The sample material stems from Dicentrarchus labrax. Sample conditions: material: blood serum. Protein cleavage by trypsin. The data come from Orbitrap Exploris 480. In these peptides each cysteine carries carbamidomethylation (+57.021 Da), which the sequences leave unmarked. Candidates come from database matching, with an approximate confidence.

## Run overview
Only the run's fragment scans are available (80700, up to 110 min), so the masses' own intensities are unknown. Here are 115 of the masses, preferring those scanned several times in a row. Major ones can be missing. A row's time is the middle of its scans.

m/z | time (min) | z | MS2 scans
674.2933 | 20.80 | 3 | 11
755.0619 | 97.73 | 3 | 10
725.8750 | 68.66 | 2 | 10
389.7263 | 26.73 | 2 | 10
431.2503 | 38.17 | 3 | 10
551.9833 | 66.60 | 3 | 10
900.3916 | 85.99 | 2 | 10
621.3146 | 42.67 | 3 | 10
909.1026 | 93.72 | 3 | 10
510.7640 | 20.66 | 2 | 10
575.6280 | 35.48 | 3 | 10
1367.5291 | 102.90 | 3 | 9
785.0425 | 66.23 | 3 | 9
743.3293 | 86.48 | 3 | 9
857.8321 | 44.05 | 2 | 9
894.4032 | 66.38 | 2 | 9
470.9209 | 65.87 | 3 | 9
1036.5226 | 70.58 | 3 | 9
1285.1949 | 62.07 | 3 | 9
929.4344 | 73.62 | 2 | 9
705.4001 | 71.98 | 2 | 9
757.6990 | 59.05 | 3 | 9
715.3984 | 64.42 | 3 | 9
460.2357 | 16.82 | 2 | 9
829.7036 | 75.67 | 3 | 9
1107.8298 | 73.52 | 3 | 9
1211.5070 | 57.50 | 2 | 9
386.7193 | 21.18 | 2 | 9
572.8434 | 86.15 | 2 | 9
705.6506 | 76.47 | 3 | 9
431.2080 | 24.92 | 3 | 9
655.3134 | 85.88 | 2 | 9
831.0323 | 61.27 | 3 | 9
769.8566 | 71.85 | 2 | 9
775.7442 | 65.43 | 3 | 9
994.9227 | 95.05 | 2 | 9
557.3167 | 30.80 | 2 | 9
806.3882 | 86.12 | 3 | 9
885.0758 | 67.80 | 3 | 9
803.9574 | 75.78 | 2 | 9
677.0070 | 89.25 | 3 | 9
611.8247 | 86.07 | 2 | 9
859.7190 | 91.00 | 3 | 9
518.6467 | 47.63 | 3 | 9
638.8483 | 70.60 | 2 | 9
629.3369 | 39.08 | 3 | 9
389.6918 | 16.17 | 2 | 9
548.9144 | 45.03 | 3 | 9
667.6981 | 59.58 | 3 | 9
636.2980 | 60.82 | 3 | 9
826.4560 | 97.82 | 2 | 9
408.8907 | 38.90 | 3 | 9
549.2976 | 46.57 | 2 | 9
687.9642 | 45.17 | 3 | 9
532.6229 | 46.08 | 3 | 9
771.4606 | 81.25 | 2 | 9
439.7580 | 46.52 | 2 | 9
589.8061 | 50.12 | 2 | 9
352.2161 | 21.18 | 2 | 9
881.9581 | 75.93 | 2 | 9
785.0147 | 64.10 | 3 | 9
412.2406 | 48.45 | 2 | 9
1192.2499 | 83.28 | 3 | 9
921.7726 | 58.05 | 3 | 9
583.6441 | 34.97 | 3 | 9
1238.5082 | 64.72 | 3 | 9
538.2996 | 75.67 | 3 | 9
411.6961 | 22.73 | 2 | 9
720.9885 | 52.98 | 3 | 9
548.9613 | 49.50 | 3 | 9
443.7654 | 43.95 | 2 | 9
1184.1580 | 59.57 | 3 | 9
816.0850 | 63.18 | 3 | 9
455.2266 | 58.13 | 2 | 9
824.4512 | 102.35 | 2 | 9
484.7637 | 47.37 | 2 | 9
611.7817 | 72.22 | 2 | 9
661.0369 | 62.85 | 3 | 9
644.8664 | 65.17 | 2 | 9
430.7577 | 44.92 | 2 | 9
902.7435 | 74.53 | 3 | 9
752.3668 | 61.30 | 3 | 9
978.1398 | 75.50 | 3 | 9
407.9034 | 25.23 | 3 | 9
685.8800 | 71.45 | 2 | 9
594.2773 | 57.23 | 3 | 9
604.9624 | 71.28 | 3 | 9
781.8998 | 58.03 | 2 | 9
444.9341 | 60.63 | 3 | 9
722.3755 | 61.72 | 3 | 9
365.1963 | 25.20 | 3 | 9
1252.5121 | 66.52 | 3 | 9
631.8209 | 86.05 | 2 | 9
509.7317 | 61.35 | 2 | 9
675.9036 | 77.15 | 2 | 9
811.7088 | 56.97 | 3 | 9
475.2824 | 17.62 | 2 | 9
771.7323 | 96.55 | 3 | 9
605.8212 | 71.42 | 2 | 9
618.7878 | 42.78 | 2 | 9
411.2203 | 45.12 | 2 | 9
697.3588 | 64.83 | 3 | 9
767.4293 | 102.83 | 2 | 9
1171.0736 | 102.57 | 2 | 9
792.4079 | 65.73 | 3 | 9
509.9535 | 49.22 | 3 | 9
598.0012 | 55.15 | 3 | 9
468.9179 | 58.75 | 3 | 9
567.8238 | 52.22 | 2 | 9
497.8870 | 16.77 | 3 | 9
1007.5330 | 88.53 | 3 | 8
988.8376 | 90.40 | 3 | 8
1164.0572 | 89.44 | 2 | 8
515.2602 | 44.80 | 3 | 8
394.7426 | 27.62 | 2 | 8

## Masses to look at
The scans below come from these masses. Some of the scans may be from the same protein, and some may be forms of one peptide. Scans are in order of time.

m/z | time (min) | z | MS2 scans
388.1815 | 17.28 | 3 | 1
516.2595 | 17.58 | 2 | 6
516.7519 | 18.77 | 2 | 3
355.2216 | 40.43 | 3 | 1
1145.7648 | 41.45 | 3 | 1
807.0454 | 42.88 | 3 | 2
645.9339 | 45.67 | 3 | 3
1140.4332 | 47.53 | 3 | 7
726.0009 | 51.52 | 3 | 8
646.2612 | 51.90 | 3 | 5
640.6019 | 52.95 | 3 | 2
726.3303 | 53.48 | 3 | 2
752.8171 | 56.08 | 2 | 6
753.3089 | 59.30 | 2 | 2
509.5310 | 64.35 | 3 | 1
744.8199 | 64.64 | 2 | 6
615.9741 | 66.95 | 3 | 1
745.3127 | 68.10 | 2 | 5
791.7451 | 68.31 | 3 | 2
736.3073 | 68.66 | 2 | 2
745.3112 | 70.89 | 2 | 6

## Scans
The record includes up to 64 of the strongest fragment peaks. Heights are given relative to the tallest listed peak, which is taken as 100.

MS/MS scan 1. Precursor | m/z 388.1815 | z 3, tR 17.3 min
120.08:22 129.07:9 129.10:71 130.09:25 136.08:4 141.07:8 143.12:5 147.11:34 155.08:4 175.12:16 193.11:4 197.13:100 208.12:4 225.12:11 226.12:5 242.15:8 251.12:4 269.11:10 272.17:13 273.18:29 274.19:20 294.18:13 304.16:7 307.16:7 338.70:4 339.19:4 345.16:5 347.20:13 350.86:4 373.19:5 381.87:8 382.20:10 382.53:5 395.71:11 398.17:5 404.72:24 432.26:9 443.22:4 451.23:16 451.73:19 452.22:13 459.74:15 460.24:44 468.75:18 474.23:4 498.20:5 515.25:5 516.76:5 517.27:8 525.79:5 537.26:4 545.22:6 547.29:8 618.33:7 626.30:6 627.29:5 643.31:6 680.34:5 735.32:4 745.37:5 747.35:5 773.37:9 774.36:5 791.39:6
Match: HMFEADKER (good)
From: Glucose-6-phosphate isomerase (A0A8C4II59)
Peak annotations: {"120.08": "Imm-F", "175.12": "y1", "208.12": "y3-NH3++", "269.11": "b2", "304.16": "y2", "398.17": "b3-H2O", "432.26": "y3", "545.22": "b4", "547.29": "y4", "618.33": "y5"}

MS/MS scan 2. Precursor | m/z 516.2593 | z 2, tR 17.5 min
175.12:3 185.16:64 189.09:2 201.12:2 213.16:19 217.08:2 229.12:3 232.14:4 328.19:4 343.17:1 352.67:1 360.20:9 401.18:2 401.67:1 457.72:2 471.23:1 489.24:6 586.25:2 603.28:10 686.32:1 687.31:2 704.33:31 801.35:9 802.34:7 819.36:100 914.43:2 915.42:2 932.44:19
Match: VLDTNEQGR (firm)
From: Complement component C9 (A0A8C4F532)
Peak annotations: {"175.12": "y1", "185.16": "a2", "189.09": "int(DT-CO)", "201.12": "int(LD-CO)", "213.16": "b2", "217.08": "int(DT)", "229.12": "int(LD)", "232.14": "y2", "328.19": "b3", "343.17": "y3-NH3", "352.67": "y6++", "360.20": "y3", "401.18": "y7-H2O++", "401.67": "y7-NH3++", "457.72": "y8-H2O++", "471.23": "y4-H2O", "489.24": "y4", "586.25": "y5-NH3", "603.28": "y5", "686.32": "y6-H2O", "687.31": "y6-NH3", "704.33": "y6", "801.35": "y7-H2O", "819.36": "y7", "914.43": "y8-H2O", "915.42": "y8-NH3", "932.44": "y8"}

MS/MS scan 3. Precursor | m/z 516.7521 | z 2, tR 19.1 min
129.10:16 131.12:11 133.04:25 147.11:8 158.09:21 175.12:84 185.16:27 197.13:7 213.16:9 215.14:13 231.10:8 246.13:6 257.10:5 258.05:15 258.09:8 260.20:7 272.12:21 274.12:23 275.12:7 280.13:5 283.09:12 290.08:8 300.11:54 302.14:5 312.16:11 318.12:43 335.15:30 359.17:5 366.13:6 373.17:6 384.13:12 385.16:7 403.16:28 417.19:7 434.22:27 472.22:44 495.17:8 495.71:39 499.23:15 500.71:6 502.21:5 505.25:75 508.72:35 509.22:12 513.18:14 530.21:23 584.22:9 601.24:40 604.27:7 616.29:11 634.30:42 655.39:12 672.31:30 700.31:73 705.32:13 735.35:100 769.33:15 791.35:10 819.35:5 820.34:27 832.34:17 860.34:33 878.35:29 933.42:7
Against scan 2, this peptide measures about 0.99 Da heavier. Shared peaks include that scan's b2 and y1. Moved by the same mass: that scan's y5 to 604.27, y6 to 705.32, y7 to 820.34, y8 to 933.42.
Match: VLDTN(+0.98)EQGR (tentative) / VLDTNEQ(+0.98)GR (speculative)
From: Complement component C9 (A0A8C4F532)
Peak annotations (first sequence): {"158.09": "y1-NH3", "175.12": "y1", "185.16": "a2", "213.16": "b2", "604.27": "y5", "705.32": "y6", "820.34": "y7", "933.42": "y8"}

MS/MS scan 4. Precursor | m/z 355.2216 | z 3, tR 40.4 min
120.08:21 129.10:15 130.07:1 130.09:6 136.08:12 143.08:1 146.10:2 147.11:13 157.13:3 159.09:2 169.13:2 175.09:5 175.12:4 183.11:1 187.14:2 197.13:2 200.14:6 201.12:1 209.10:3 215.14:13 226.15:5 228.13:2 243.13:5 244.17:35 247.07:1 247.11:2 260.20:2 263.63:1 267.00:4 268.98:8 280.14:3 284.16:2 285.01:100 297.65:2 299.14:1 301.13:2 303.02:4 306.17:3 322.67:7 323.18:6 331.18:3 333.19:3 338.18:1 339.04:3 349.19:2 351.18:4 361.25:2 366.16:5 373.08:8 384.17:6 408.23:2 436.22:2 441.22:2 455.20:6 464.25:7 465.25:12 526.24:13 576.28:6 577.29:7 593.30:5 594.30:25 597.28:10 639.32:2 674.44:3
Match: FNKLSLTLK (good)
From: Glucose-6-phosphate isomerase (A0A8C4II59)
Peak annotations: {"120.08": "Imm-F", "129.10": "y1-H2O", "130.09": "y1-NH3", "147.11": "y1", "260.20": "y2", "361.25": "y3", "674.44": "y6"}

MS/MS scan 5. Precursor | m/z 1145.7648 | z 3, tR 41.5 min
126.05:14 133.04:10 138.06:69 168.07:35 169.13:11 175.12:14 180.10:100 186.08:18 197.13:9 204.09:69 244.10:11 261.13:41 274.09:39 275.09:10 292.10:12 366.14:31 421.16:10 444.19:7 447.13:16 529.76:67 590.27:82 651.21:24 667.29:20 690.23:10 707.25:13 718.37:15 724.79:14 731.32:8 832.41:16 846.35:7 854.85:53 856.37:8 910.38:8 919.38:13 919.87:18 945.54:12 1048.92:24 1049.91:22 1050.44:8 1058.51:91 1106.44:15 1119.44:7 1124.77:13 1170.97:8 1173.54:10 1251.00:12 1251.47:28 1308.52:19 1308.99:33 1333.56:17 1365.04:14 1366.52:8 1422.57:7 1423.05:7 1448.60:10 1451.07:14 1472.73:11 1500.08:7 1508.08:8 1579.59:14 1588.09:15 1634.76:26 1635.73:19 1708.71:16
Match: LM(+15.99)CNGDLDCEDGSDEPYDCDPENKPCGTR (firm)
From: Complement component C9 (A0A8C4F532)
Peak annotations: {"133.04": "Imm-C(cam)", "175.12": "y1", "197.13": "b2-CH4SO", "261.13": "b2", "421.16": "b3", "447.13": "int(CNGD)", "529.76": "y9++", "590.27": "y5", "651.21": "int(PYDCD)", "667.29": "y11++", "690.23": "b6-NH3", "707.25": "b6", "718.37": "y6", "724.79": "y12++", "832.41": "y7", "846.35": "y14-NH3++", "854.85": "y14++", "910.38": "y15-H2O++", "919.38": "y15++", "1048.92": "y18++", "1058.51": "y9", "1106.44": "y19++", "1170.97": "y20++", "1173.54": "y10", "1333.56": "y11", "1365.04": "y23++", "1422.57": "y24++", "1448.60": "y12", "1451.07": "y25++", "1508.08": "y26++", "1579.59": "y27-NH3++", "1588.09": "y27++", "1708.71": "y14"}

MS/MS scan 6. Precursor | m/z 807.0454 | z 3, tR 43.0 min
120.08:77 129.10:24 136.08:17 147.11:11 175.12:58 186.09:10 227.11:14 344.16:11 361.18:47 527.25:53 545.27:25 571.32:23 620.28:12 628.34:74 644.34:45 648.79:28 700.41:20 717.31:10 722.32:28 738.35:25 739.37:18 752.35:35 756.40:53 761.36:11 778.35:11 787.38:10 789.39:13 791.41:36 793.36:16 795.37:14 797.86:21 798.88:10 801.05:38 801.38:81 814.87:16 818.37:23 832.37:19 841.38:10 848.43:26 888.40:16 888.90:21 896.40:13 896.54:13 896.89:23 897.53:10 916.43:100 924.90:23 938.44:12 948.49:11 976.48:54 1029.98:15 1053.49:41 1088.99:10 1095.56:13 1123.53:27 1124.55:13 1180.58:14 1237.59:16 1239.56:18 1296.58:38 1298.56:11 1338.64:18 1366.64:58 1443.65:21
Match: SRTAEVFGQFGGEHCQGPIGER (firm)
From: Complement component C9 (A0A8C4F532)
Peak annotations: {"120.08": "Imm-F", "175.12": "y1", "186.09": "int(GQ)", "227.11": "b2-NH3", "344.16": "y3-NH3", "361.18": "y3", "527.25": "y9++", "545.27": "b5", "571.32": "y5", "620.28": "y11++", "628.34": "y6", "644.34": "b6", "648.79": "y12++", "722.32": "y13++", "739.37": "y7-NH3", "752.35": "b14++", "756.40": "y7", "791.41": "b7", "801.38": "p-NH3+++", "814.87": "y15++", "832.37": "b15++", "848.43": "b8", "888.40": "y16++", "888.90": "y16++ M+1", "896.40": "b16++", "896.89": "b16++ M+1", "916.43": "y8", "924.90": "b17++", "948.49": "a9", "976.48": "b9", "1029.98": "b19++", "1053.49": "y9", "1180.58": "b11", "1237.59": "b12", "1239.56": "y11", "1296.58": "y12", "1338.64": "a13", "1366.64": "b13", "1443.65": "y13"}

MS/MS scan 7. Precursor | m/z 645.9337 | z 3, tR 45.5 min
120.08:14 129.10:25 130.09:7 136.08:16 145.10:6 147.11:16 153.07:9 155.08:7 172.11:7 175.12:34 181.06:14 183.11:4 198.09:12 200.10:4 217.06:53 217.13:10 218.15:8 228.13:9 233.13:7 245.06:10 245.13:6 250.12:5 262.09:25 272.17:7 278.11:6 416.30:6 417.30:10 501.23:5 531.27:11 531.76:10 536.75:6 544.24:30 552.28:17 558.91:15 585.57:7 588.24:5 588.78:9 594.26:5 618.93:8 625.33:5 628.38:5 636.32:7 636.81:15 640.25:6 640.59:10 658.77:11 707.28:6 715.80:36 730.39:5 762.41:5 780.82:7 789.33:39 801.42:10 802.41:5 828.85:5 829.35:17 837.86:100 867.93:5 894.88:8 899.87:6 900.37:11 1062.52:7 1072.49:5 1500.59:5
Match: M(+15.99)NPFNNDYFNGRCDR (firm)
From: Complement component C9 (A0A8C4F532)
Peak annotations: {"120.08": "Imm-F", "136.08": "Imm-Y", "175.12": "y1", "198.09": "b2-CH4SO", "217.13": "int(PF-CO)", "245.06": "b2-NH3", "245.13": "int(PF)", "262.09": "b2", "544.24": "y8++", "558.91": "y13+++", "588.24": "int(PFNND)", "658.77": "y10++", "707.28": "y11-NH3++", "715.80": "y11++", "780.82": "y12-NH3++", "789.33": "y12++", "828.85": "y13-H2O++", "829.35": "y13-NH3++", "837.86": "y13++", "894.88": "y14++"}

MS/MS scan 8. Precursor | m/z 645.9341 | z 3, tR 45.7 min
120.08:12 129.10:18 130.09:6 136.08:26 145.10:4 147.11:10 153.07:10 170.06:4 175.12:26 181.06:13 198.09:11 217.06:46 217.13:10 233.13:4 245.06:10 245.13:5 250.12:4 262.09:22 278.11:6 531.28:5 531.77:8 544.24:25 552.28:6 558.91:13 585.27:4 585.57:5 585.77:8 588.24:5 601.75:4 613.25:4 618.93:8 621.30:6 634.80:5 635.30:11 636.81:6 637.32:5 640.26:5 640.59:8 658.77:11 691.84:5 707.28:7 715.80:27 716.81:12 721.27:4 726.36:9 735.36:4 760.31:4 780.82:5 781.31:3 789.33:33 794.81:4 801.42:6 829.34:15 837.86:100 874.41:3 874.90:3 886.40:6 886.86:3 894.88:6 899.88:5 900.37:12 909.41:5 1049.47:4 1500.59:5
Same precursor as scan 7 and at about the same time. The peaks in common include scan 7's y1, y8++, y10++, y11++, y12++, y13++, y13+++ and y14++.
Match: M(+15.99)NPFNNDYFNGRCDR (firm)
From: Complement component C9 (A0A8C4F532)
Peak annotations: {"120.08": "Imm-F", "136.08": "Imm-Y", "175.12": "y1", "198.09": "b2-CH4SO", "217.13": "int(PF-CO)", "245.06": "b2-NH3", "245.13": "int(PF)", "262.09": "b2", "544.24": "y8++", "558.91": "y13+++", "588.24": "int(PFNND)", "601.75": "y9++", "640.26": "p-NH3+++", "640.59": "p-NH3+++ M+1", "658.77": "y10++", "707.28": "y11-NH3++", "715.80": "y11++", "760.31": "y6-NH3", "780.82": "y12-NH3++", "789.33": "y12++", "829.34": "y13-NH3++", "837.86": "y13++", "894.88": "y14++"}

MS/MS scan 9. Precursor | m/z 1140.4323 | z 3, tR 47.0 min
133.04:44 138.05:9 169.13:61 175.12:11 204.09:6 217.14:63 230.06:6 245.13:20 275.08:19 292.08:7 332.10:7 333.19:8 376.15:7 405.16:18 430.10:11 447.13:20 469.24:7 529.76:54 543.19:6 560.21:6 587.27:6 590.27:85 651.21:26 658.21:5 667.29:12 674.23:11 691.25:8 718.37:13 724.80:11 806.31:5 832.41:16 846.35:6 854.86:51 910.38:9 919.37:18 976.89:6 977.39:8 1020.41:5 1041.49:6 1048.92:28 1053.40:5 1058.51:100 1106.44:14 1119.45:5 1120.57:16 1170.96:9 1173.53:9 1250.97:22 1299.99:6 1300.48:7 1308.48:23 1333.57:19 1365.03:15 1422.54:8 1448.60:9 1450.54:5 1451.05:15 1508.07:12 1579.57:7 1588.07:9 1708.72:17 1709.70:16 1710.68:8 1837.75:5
Against scan 5, this peptide measures about 16.00 Da lighter. The peaks in common include scan 5's y18++, y19++, y20++, y23++, y24++, y25++, y26++ and y27++. Moved by the same mass: that scan's b2 to 245.13, b3 to 405.16, b6 to 691.25.
Match: LMCNGDLDCEDGSDEPYDCDPENKPCGTR (firm)
From: Complement component C9 (A0A8C4F532)
Peak annotations: {"133.04": "Imm-C(cam)", "175.12": "y1", "217.14": "a2", "245.13": "b2", "275.08": "int(CN)", "292.08": "int(MC)", "332.10": "int(CNG)", "333.19": "y3", "376.15": "int(PYD)", "405.16": "b3", "447.13": "int(CNGD)", "469.24": "int(PENK)", "529.76": "y9++", "587.27": "y10++", "590.27": "y5", "651.21": "int(PYDCD)", "667.29": "y11++", "674.23": "b6-NH3", "691.25": "b6", "718.37": "y6", "724.80": "y12++", "832.41": "y7", "846.35": "y14-NH3++", "854.86": "y14++", "910.38": "y15-H2O++", "919.37": "b8", "976.89": "y16++", "977.39": "y16++ M+1", "1020.41": "y17++", "1048.92": "y18++", "1058.51": "y9", "1106.44": "y19++", "1170.96": "y20++", "1173.53": "y10", "1250.97": "y21++", "1308.48": "y22++", "1333.57": "y11", "1365.03": "y23++", "1422.54": "y24++", "1448.60": "y12", "1451.05": "y25++", "1508.07": "y26++", "1579.57": "y27-NH3++", "1588.07": "y27++", "1708.72": "y14", "1837.75": "y15"}

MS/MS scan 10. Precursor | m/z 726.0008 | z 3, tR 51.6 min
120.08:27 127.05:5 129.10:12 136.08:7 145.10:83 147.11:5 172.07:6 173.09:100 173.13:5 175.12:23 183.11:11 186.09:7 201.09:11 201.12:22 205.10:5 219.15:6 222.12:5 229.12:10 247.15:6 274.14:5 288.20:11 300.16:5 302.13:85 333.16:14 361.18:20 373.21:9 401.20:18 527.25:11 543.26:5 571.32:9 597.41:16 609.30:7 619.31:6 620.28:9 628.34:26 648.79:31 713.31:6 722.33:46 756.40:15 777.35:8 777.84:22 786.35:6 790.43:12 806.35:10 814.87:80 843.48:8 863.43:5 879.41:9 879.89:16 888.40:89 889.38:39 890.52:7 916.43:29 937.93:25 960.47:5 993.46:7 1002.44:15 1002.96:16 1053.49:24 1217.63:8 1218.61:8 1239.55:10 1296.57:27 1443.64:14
Relative to scan 6, this peptide measures about 243.13 Da lighter. The peaks in common include scan 6's y11, y11++, y12, y12++, y13, y13++, y15++ and y16++. Shifted by that mass: that scan's b5 to 302.13 (b3 here), b6 to 401.20 (b4 here).
Match: TAEVFGQFGGEHCQGPIGER (firm)
From: Complement component C9 (A0A8C4F532)
Peak annotations: {"120.08": "Imm-F", "145.10": "a2", "173.09": "b2", "175.12": "y1", "186.09": "int(GQ)", "201.09": "int(AE)", "201.12": "int(EV-CO)", "205.10": "int(FG)", "219.15": "int(VF-CO)", "229.12": "int(EV)", "247.15": "int(VF)", "274.14": "a3", "300.16": "int(AEV)", "302.13": "b3", "333.16": "int(FGQ)", "361.18": "y3", "373.21": "a4", "401.20": "b4", "527.25": "y9++", "571.32": "y5", "620.28": "y11++", "628.34": "y6", "648.79": "y12++", "722.33": "y13++", "756.40": "y7", "777.35": "y14-H2O++", "777.84": "y14-NH3++", "786.35": "y14++", "806.35": "y15-NH3++", "814.87": "y15++", "879.89": "y16-NH3++", "888.40": "y16++", "916.43": "y8", "937.93": "y17++", "993.46": "y18-H2O++", "1053.49": "y9", "1239.55": "y11", "1296.57": "y12", "1443.64": "y13"}

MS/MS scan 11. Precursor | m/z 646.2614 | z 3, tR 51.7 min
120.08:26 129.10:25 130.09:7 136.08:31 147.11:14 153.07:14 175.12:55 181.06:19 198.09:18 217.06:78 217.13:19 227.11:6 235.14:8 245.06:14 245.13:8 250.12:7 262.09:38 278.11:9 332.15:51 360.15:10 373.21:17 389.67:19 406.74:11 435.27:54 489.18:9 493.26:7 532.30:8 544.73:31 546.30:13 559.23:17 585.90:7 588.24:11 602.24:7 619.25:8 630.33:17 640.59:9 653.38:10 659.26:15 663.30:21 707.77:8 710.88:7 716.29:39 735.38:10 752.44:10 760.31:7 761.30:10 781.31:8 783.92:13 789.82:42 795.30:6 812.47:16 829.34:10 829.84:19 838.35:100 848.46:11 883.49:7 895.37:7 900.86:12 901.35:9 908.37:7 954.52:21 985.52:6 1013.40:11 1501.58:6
Relative to scan 8, the neutral mass is about 0.98 Da heavier. Shared peaks include scan 8's b2 and y1. Moved by the same mass, divided by the ion's charge: that scan's y8++ to 544.73, y9++ to 602.24, y10++ to 659.26, y11++ to 716.29, y12++ to 789.82.
Match: M(+15.99)NPFNNDYFN(+0.98)GRCDR (firm)
From: Complement component C9 (A0A8C4F532)
Peak annotations: {"120.08": "Imm-F", "136.08": "Imm-Y", "175.12": "y1", "198.09": "b2-CH4SO", "217.13": "int(PF-CO)", "245.06": "b2-NH3", "245.13": "int(PF)", "262.09": "b2", "332.15": "y5++", "389.67": "y6++", "489.18": "b4-NH3", "544.73": "y8++", "559.23": "y13+++", "588.24": "int(PFNND)", "602.24": "y9++", "640.59": "p-NH3+++", "659.26": "y10++", "663.30": "y5", "707.77": "y11-NH3++", "716.29": "y11++", "760.31": "y6-H2O", "761.30": "y6-NH3", "781.31": "y12-NH3++", "789.82": "y12++", "829.34": "y13-H2O++", "829.84": "y13-NH3++", "838.35": "y13++", "895.37": "y14++", "908.37": "y7-NH3"}

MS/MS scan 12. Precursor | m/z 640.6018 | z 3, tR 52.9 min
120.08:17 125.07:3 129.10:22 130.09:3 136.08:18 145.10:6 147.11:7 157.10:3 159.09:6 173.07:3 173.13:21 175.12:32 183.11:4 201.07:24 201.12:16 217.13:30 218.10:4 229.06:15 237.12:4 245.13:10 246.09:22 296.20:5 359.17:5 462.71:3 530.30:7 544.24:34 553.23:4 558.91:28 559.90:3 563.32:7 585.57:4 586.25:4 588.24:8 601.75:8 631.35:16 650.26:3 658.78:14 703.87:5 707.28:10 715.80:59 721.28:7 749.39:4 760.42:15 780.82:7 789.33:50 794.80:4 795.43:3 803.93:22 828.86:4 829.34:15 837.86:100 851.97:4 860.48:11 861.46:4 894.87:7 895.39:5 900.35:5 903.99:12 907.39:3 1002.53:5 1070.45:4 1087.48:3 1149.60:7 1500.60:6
Relative to scan 7, the neutral mass is about 16.00 Da lighter. The peaks in common include that scan's y1, y8++, y10++, y11++, y12++, y13++, y13+++ and y14++. Moved by the same mass: scan 7's b2 to 246.09.
Match: MNPFNNDYFNGRCDR (firm)
From: Complement component C9 (A0A8C4F532)
Peak annotations: {"120.08": "Imm-F", "136.08": "Imm-Y", "175.12": "y1", "217.13": "int(PF-CO)", "218.10": "a2", "229.06": "b2-NH3", "245.13": "int(PF)", "246.09": "b2", "359.17": "int(NPF)", "462.71": "y7++", "544.24": "y8++", "558.91": "y13+++", "586.25": "b5-H2O", "588.24": "int(PFNND)", "601.75": "y9++", "650.26": "y10-NH3++", "658.78": "y10++", "707.28": "y11-NH3++", "715.80": "y11++", "780.82": "y12-NH3++", "789.33": "y12++", "828.86": "y13-H2O++", "829.34": "y13-NH3++", "837.86": "y13++", "894.87": "y14++", "907.39": "y7-NH3", "1070.45": "y8-NH3", "1087.48": "y8"}

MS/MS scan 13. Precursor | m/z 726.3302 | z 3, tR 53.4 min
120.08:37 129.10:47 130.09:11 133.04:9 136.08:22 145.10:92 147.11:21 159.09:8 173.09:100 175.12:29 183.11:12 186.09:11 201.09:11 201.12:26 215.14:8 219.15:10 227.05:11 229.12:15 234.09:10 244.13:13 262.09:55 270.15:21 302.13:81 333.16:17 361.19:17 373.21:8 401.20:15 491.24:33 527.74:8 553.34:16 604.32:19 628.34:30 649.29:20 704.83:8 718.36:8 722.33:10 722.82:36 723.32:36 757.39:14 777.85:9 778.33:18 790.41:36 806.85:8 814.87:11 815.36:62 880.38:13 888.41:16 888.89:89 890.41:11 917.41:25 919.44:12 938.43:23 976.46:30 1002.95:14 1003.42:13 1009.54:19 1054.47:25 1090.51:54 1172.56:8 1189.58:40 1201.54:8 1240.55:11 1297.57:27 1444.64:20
Relative to scan 10, the neutral mass is about 0.99 Da heavier. The peaks in common include that scan's b2, b3, b4, y1 and y6. Moved by the same mass, divided by the ion's charge: scan 10's y7 to 757.39, y8 to 917.41, y9 to 1054.47, y9++ to 527.74, y11 to 1240.55.
Match: TAEVFGQFGGEHCQ(+0.98)GPIGER (firm)
From: Complement component C9 (A0A8C4F532)
Peak annotations: {"120.08": "Imm-F", "133.04": "Imm-C(cam)", "145.10": "a2", "173.09": "b2", "175.12": "y1", "186.09": "int(GQ)", "201.09": "int(AE)", "201.12": "int(EV-CO)", "229.12": "int(EV)", "302.13": "b3", "333.16": "int(FGQ)", "373.21": "a4", "401.20": "b4", "527.74": "y9++", "628.34": "y6", "649.29": "y12++", "722.82": "y13++", "723.32": "y13++ M+1", "757.39": "y7", "777.85": "y14-H2O++", "778.33": "y14-NH3++", "806.85": "y15-NH3++", "815.36": "y15++", "880.38": "y16-NH3++", "888.89": "y16++", "917.41": "y8", "919.44": "b9-H2O", "938.43": "y17++", "976.46": "b10-H2O", "1002.95": "y18++", "1054.47": "y9", "1240.55": "y11", "1297.57": "y12", "1444.64": "y13"}

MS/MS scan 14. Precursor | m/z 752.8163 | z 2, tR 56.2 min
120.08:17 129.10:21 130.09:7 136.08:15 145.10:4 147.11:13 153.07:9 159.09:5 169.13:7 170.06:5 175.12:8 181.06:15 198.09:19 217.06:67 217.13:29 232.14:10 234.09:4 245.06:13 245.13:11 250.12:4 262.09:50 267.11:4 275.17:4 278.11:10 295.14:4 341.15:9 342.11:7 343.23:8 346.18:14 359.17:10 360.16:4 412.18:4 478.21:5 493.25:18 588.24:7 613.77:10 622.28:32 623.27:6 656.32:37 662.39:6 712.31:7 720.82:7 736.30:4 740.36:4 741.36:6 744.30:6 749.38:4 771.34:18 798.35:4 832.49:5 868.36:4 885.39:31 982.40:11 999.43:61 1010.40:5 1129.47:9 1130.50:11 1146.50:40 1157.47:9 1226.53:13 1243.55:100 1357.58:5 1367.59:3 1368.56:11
Against scan 7, this peptide measures about 431.16 Da lighter. The peaks in common include that scan's b2 and y1. Shifted by that mass, divided by the ion's charge: that scan's y13++ to 622.28 (y10++ here).
Match: M(+15.99)NPFNNDYFNGR (firm)
From: Complement component C9 (A0A8C4F532)
Peak annotations: {"120.08": "Imm-F", "136.08": "Imm-Y", "175.12": "y1", "198.09": "b2-CH4SO", "217.13": "int(PF-CO)", "232.14": "y2", "234.09": "a2", "245.06": "b2-NH3", "245.13": "int(PF)", "262.09": "b2", "295.14": "b3-CH4SO", "342.11": "b3-NH3", "346.18": "y3", "359.17": "int(NPF)", "493.25": "y4", "588.24": "int(PFNND)", "613.77": "y10-NH3++", "622.28": "y10++", "656.32": "y5", "720.82": "p-CH4SO++", "744.30": "p-NH3++", "771.34": "y6", "868.36": "y7-NH3", "885.39": "y7", "982.40": "y8-NH3", "999.43": "y8", "1129.47": "y9-NH3", "1146.50": "y9", "1226.53": "y10-NH3", "1243.55": "y10", "1357.58": "y11"}

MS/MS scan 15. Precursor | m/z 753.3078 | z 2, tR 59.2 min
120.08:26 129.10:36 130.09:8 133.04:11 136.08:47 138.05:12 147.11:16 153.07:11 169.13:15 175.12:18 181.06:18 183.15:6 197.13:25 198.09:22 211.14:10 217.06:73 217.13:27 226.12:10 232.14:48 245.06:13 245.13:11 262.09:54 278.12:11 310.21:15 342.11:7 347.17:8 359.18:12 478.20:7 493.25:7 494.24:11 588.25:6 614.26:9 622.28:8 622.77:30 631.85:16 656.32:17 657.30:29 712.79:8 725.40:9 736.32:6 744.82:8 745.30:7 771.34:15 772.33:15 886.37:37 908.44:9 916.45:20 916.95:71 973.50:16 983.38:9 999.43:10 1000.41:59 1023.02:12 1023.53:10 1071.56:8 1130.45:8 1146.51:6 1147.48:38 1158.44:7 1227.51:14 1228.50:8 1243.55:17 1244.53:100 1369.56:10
Against scan 14, this peptide measures about 0.98 Da heavier. The peaks in common include scan 14's b2, y1 and y2. Shifted by that mass: that scan's y3 to 347.17, y4 to 494.24, y5 to 657.30, y6 to 772.33, y7 to 886.37.
Match: M(+15.99)NPFNNDYFN(+0.98)GR (firm)
From: Complement component C9 (A0A8C4F532)
Peak annotations: {"120.08": "Imm-F", "136.08": "Imm-Y", "175.12": "y1", "198.09": "b2-CH4SO", "217.13": "int(PF-CO)", "232.14": "y2", "245.06": "b2-NH3", "245.13": "int(PF)", "262.09": "b2", "342.11": "b3-NH3", "347.17": "y3", "494.24": "y4", "614.26": "y10-NH3++", "622.77": "y10++", "657.30": "y5", "772.33": "y6", "886.37": "y7", "983.38": "y8-NH3", "1000.41": "y8", "1130.45": "y9-NH3", "1147.48": "y9", "1227.51": "y10-NH3", "1244.53": "y10"}

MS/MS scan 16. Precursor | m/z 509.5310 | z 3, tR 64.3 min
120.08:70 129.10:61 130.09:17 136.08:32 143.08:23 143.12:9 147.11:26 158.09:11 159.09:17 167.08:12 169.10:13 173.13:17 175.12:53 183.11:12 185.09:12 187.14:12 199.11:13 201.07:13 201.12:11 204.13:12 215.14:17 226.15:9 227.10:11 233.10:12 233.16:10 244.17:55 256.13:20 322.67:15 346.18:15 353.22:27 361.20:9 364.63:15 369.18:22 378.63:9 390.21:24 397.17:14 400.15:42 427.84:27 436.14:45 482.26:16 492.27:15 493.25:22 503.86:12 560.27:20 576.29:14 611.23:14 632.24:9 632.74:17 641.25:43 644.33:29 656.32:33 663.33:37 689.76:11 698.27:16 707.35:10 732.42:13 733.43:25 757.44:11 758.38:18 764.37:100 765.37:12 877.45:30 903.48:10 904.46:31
Relative to scan 14, the neutral mass is about 21.95 Da heavier. Shared peaks include scan 14's y1, y3, y4 and y5.
Match: MNPFNNDYFNGR with a calcium ion in place of two protons (+37.947 Da) (unlocalised) (good)
From: Complement component C9 (A0A8C4F532)
Peak annotations: {"120.08": "Imm-F", "136.08": "Imm-Y", "158.09": "y1-NH3", "175.12": "y1", "346.18": "y3", "427.84": "y10+++", "493.25": "y4", "503.86": "p-NH3+++", "632.24": "y10-H2O++", "632.74": "y10-NH3++", "641.25": "y10++", "656.32": "y5", "689.76": "y11-NH3++", "698.27": "y11++"}

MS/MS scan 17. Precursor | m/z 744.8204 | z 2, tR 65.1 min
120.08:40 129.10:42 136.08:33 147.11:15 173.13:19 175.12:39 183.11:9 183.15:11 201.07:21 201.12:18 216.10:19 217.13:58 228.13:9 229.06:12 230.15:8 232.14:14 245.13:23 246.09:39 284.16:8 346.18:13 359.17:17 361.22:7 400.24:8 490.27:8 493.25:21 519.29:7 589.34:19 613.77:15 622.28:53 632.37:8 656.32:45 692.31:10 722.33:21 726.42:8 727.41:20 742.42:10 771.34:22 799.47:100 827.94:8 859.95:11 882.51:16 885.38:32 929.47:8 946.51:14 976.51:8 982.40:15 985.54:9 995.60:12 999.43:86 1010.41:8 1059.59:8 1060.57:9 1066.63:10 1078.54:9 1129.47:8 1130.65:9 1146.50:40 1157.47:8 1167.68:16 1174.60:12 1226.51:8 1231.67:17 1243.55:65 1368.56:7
Against scan 14, this peptide measures about 15.99 Da lighter. Recurring here: that scan's y4, y5, y6, y7, y8, y9, y10 and y10++. Shifted by that mass: scan 14's b2 to 246.09.
Match: MNPFNNDYFNGR (firm)
From: Complement component C9 (A0A8C4F532)
Peak annotations: {"120.08": "Imm-F", "136.08": "Imm-Y", "175.12": "y1", "217.13": "int(PF-CO)", "229.06": "b2-NH3", "232.14": "y2", "245.13": "int(PF)", "246.09": "b2", "346.18": "y3", "359.17": "int(NPF)", "493.25": "y4", "613.77": "y10-NH3++", "622.28": "y10++", "656.32": "y5", "771.34": "y6", "885.38": "y7", "982.40": "y8-NH3", "999.43": "y8", "1129.47": "y9-NH3", "1146.50": "y9", "1226.51": "y10-NH3", "1243.55": "y10"}
Probable second peptide in the scan: ISTNVEETKTALM(+15.99)PIVESVR [z=3] - b2 201.12, y3 361.22, y7 799.47, y8 946.51, y9 1059.59, b11 1174.60, y11 1231.67

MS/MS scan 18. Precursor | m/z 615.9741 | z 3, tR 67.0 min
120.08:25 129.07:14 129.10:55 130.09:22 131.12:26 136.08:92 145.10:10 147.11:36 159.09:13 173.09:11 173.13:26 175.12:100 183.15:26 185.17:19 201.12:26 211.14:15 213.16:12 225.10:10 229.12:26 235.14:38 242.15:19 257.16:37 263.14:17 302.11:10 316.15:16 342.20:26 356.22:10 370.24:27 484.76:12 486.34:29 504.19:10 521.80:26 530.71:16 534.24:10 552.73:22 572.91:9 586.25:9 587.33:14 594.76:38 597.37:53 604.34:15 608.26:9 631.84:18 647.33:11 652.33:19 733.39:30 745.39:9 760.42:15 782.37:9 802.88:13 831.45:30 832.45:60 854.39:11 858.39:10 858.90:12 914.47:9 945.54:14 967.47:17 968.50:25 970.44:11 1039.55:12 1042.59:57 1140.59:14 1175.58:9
Match: LQDWYTAHALNLNMR (firm)
From: Glucose-6-phosphate isomerase (A0A8C4II59)
Peak annotations: {"136.08": "Imm-Y", "159.09": "Imm-W", "175.12": "y1", "242.15": "b2", "484.76": "y8++", "647.33": "y5", "652.33": "y11++", "760.42": "y6", "802.88": "y13++", "831.45": "y7", "858.39": "y14-NH3++", "858.90": "y14-NH3++ M+1", "968.50": "y8", "1039.55": "y9", "1140.59": "y10"}

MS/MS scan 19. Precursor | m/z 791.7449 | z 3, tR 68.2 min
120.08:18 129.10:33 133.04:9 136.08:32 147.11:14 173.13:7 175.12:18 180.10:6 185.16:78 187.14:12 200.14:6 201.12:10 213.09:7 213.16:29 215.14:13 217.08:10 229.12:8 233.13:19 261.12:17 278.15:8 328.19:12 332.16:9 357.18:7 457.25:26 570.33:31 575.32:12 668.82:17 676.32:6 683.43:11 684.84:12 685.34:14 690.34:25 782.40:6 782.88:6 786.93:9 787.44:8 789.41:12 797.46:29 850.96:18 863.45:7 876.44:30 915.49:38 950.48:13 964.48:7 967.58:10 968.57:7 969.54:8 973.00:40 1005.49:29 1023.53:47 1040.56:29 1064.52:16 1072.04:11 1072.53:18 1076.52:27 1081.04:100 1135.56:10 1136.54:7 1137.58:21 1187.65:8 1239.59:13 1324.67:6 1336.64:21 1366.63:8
Against scan 2, the neutral mass is about 1341.71 Da heavier. Shared peaks include scan 2's b2, b3 and y1. Moved by the same mass, divided by the ion's charge: scan 2's y6++ to 1023.53 (y20++ here).
Match: VLDTN(+0.98)EQGRTAGYGINILGAGPR (firm)
From: Complement component C9 (A0A8C4F532)
Peak annotations: {"136.08": "Imm-Y", "175.12": "y1", "185.16": "a2", "213.16": "b2", "217.08": "int(DT)", "328.19": "b3", "457.25": "y5", "570.33": "y6", "786.93": "y16++", "797.46": "y8", "850.96": "y17++", "915.49": "y18++", "950.48": "b18-NH3++", "964.48": "y19-NH3++", "973.00": "y19++", "1023.53": "y20++", "1072.04": "y21-H2O++", "1072.53": "y21-NH3++", "1081.04": "y21++", "1137.58": "y22++", "1187.65": "y12"}

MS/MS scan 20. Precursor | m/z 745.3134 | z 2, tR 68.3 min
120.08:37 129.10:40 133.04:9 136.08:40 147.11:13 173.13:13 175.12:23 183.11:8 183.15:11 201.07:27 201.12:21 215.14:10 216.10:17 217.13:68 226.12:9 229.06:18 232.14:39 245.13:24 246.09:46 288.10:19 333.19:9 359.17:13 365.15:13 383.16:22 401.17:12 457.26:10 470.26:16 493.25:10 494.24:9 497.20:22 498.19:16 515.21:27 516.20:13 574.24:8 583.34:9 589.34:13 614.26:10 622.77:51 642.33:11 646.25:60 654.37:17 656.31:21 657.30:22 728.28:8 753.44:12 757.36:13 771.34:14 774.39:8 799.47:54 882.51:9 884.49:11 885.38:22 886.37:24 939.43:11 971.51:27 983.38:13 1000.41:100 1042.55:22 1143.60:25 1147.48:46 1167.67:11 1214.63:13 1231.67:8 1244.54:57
Compared with scan 17, the neutral mass is about 0.99 Da heavier. Recurring here: that scan's b2, y1, y2, y4, y5 and y6. Shifted by that mass, divided by the ion's charge: scan 17's y7 to 886.37, y8 to 1000.41, y9 to 1147.48, y10 to 1244.54, y10++ to 622.77.
Match: MNPFNN(+0.98)DYFNGR (tentative) / MNPFNNDYFN(+0.98)GR (speculative) / MNPFN(+0.98)NDYFNGR (speculative)
From: Complement component C9 (A0A8C4F532)
Peak annotations (first sequence): {"120.08": "Imm-F", "136.08": "Imm-Y", "175.12": "y1", "229.06": "b2-NH3", "232.14": "y2", "246.09": "b2", "359.17": "int(NPF)", "493.25": "y4", "574.24": "y9++", "614.26": "y10-NH3++", "622.77": "y10++", "656.31": "y5", "771.34": "y6", "886.37": "y7", "983.38": "y8-NH3", "1000.41": "y8", "1147.48": "y9", "1244.54": "y10"}

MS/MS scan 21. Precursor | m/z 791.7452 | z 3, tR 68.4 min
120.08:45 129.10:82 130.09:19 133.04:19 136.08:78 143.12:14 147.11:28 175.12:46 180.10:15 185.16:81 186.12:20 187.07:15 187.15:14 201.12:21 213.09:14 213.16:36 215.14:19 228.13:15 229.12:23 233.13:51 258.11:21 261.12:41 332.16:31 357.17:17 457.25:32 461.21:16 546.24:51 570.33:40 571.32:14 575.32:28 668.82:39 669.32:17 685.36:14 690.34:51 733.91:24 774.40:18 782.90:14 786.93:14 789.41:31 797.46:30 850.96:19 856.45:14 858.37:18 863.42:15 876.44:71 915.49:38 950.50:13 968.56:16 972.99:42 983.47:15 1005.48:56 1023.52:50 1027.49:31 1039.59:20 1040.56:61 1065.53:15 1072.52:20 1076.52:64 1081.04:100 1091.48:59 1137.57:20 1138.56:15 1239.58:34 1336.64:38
Same precursor as scan 19 and at about the same time. Recurring here: scan 19's y8, y16++, y17++, y18++, y19++, y20++, y21++ and y22++.
Match: VLDTN(+0.98)EQGRTAGYGINILGAGPR (firm)
From: Complement component C9 (A0A8C4F532)
Peak annotations: {"136.08": "Imm-Y", "175.12": "y1", "185.16": "a2", "213.16": "b2", "457.25": "y5", "570.33": "y6", "786.93": "y16++", "797.46": "y8", "850.96": "y17++", "858.37": "b8", "915.49": "y18++", "972.99": "y19++", "1023.52": "y20++", "1072.52": "y21-NH3++", "1081.04": "y21++", "1137.57": "y22++"}

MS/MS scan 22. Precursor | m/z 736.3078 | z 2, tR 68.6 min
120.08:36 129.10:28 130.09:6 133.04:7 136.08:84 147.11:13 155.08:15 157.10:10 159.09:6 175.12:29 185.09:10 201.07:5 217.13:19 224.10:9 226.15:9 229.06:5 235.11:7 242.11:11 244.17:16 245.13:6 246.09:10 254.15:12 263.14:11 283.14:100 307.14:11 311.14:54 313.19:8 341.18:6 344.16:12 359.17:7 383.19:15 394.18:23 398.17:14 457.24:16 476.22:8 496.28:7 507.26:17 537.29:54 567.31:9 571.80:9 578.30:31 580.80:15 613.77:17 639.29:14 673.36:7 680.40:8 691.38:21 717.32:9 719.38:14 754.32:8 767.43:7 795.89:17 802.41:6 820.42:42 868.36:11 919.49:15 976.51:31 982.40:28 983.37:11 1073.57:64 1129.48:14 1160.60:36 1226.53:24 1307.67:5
Against scan 17, this peptide measures about 17.03 Da lighter. Shared peaks include that scan's b2 and y1. Shifted by that mass: that scan's y4 to 476.22, y5 to 639.29, y6 to 754.32, y7 to 868.36, y8 to 982.40.
Match: MNPFNNDYFN(-17.03)GR (fair)
From: Complement component C9 (A0A8C4F532), if the peptide is right
Peak annotations: {"120.08": "Imm-F", "136.08": "Imm-Y", "175.12": "y1", "229.06": "b2-NH3", "246.09": "b2", "359.17": "int(NPF)", "476.22": "y4", "613.77": "y10++", "639.29": "y5", "754.32": "y6", "868.36": "y7", "982.40": "y8", "1129.48": "y9", "1226.53": "y10"}

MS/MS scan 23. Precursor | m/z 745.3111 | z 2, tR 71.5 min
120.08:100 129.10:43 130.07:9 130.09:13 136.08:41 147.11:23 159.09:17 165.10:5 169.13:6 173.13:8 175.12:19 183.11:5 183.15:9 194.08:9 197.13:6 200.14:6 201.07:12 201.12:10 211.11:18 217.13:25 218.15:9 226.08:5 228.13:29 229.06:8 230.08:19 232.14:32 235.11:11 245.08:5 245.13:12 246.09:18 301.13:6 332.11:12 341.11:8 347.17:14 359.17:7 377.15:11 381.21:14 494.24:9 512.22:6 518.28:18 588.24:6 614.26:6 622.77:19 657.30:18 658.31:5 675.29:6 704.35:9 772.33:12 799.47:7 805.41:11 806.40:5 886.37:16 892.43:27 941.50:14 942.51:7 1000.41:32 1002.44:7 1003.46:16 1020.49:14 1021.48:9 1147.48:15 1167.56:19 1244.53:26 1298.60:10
Compared with scan 17, the neutral mass is about 0.98 Da heavier. Recurring here: scan 17's b2, y1 and y2. Shifted by that mass: that scan's y3 to 347.17, y4 to 494.24, y5 to 657.30, y6 to 772.33, y7 to 886.37.
Match: MNPFNNDYFN(+0.98)GR (firm)
From: Complement component C9 (A0A8C4F532)
Peak annotations: {"120.08": "Imm-F", "136.08": "Imm-Y", "175.12": "y1", "217.13": "int(PF-CO)", "229.06": "b2-NH3", "230.08": "int(ND)", "232.14": "y2", "245.13": "int(PF)", "246.09": "b2", "347.17": "y3", "494.24": "y4", "588.24": "int(PFNND)", "614.26": "y10-NH3++", "622.77": "y10++", "657.30": "y5", "772.33": "y6", "886.37": "y7", "1000.41": "y8", "1147.48": "y9", "1244.53": "y10"}

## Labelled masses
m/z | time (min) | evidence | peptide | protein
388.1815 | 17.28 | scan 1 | HMFEADKER | Glucose-6-phosphate isomerase (A0A8C4II59)
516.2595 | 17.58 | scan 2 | VLDTNEQGR | Complement component C9 (A0A8C4F532)
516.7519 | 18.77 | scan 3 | VLDTN(+0.98)EQGR (site uncertain) | Complement component C9 (A0A8C4F532)
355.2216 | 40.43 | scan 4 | FNKLSLTLK | Glucose-6-phosphate isomerase (A0A8C4II59)
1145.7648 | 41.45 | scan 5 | LM(+15.99)CNGDLDCEDGSDEPYDCDPENKPCGTR | Complement component C9 (A0A8C4F532)
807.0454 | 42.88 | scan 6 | SRTAEVFGQFGGEHCQGPIGER | Complement component C9 (A0A8C4F532)
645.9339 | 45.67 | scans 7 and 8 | M(+15.99)NPFNNDYFNGRCDR | Complement component C9 (A0A8C4F532)
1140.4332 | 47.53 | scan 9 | LMCNGDLDCEDGSDEPYDCDPENKPCGTR | Complement component C9 (A0A8C4F532)
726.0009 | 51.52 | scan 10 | TAEVFGQFGGEHCQGPIGER | Complement component C9 (A0A8C4F532)
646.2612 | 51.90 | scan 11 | M(+15.99)NPFNNDYFN(+0.98)GRCDR | Complement component C9 (A0A8C4F532)
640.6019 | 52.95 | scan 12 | MNPFNNDYFNGRCDR | Complement component C9 (A0A8C4F532)
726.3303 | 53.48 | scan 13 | TAEVFGQFGGEHCQ(+0.98)GPIGER | Complement component C9 (A0A8C4F532)
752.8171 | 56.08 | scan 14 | M(+15.99)NPFNNDYFNGR | Complement component C9 (A0A8C4F532)
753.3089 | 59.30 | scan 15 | M(+15.99)NPFNNDYFN(+0.98)GR | Complement component C9 (A0A8C4F532)
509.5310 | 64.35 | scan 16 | MNPFNNDYFNGR and a calcium ion in place of two protons (+37.947 Da), position not fixed by the fragments | Complement component C9 (A0A8C4F532)
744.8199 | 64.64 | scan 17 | MNPFNNDYFNGR | Complement component C9 (A0A8C4F532)
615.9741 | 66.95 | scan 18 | LQDWYTAHALNLNMR | Glucose-6-phosphate isomerase (A0A8C4II59)
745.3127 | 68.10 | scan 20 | MNPFNN(+0.98)DYFNGR (site uncertain) | Complement component C9 (A0A8C4F532)
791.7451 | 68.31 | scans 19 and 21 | VLDTN(+0.98)EQGRTAGYGINILGAGPR | Complement component C9 (A0A8C4F532)
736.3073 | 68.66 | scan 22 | MNPFNNDYFN(-17.03)GR (uncertain) | Complement component C9 (A0A8C4F532), if the peptide is right
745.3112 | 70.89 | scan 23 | MNPFNNDYFN(+0.98)GR | Complement component C9 (A0A8C4F532)

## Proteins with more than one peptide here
- Scans 1, 4 and 18: 3 peptides of Glucose-6-phosphate isomerase (A0A8C4II59). These scans cover residues 13-45 of its 559 residues.
- Scans 2, 3, 5, 6, 7, 8, 9, 10, 11, 12, 13, 14, 15, 16, 17, 19, 20, 21 and 23: 7 peptides of Complement component C9 (A0A8C4F532). These scans cover residues 119-140 and 174-240 of its 654 residues. Scan 22 may belong here too.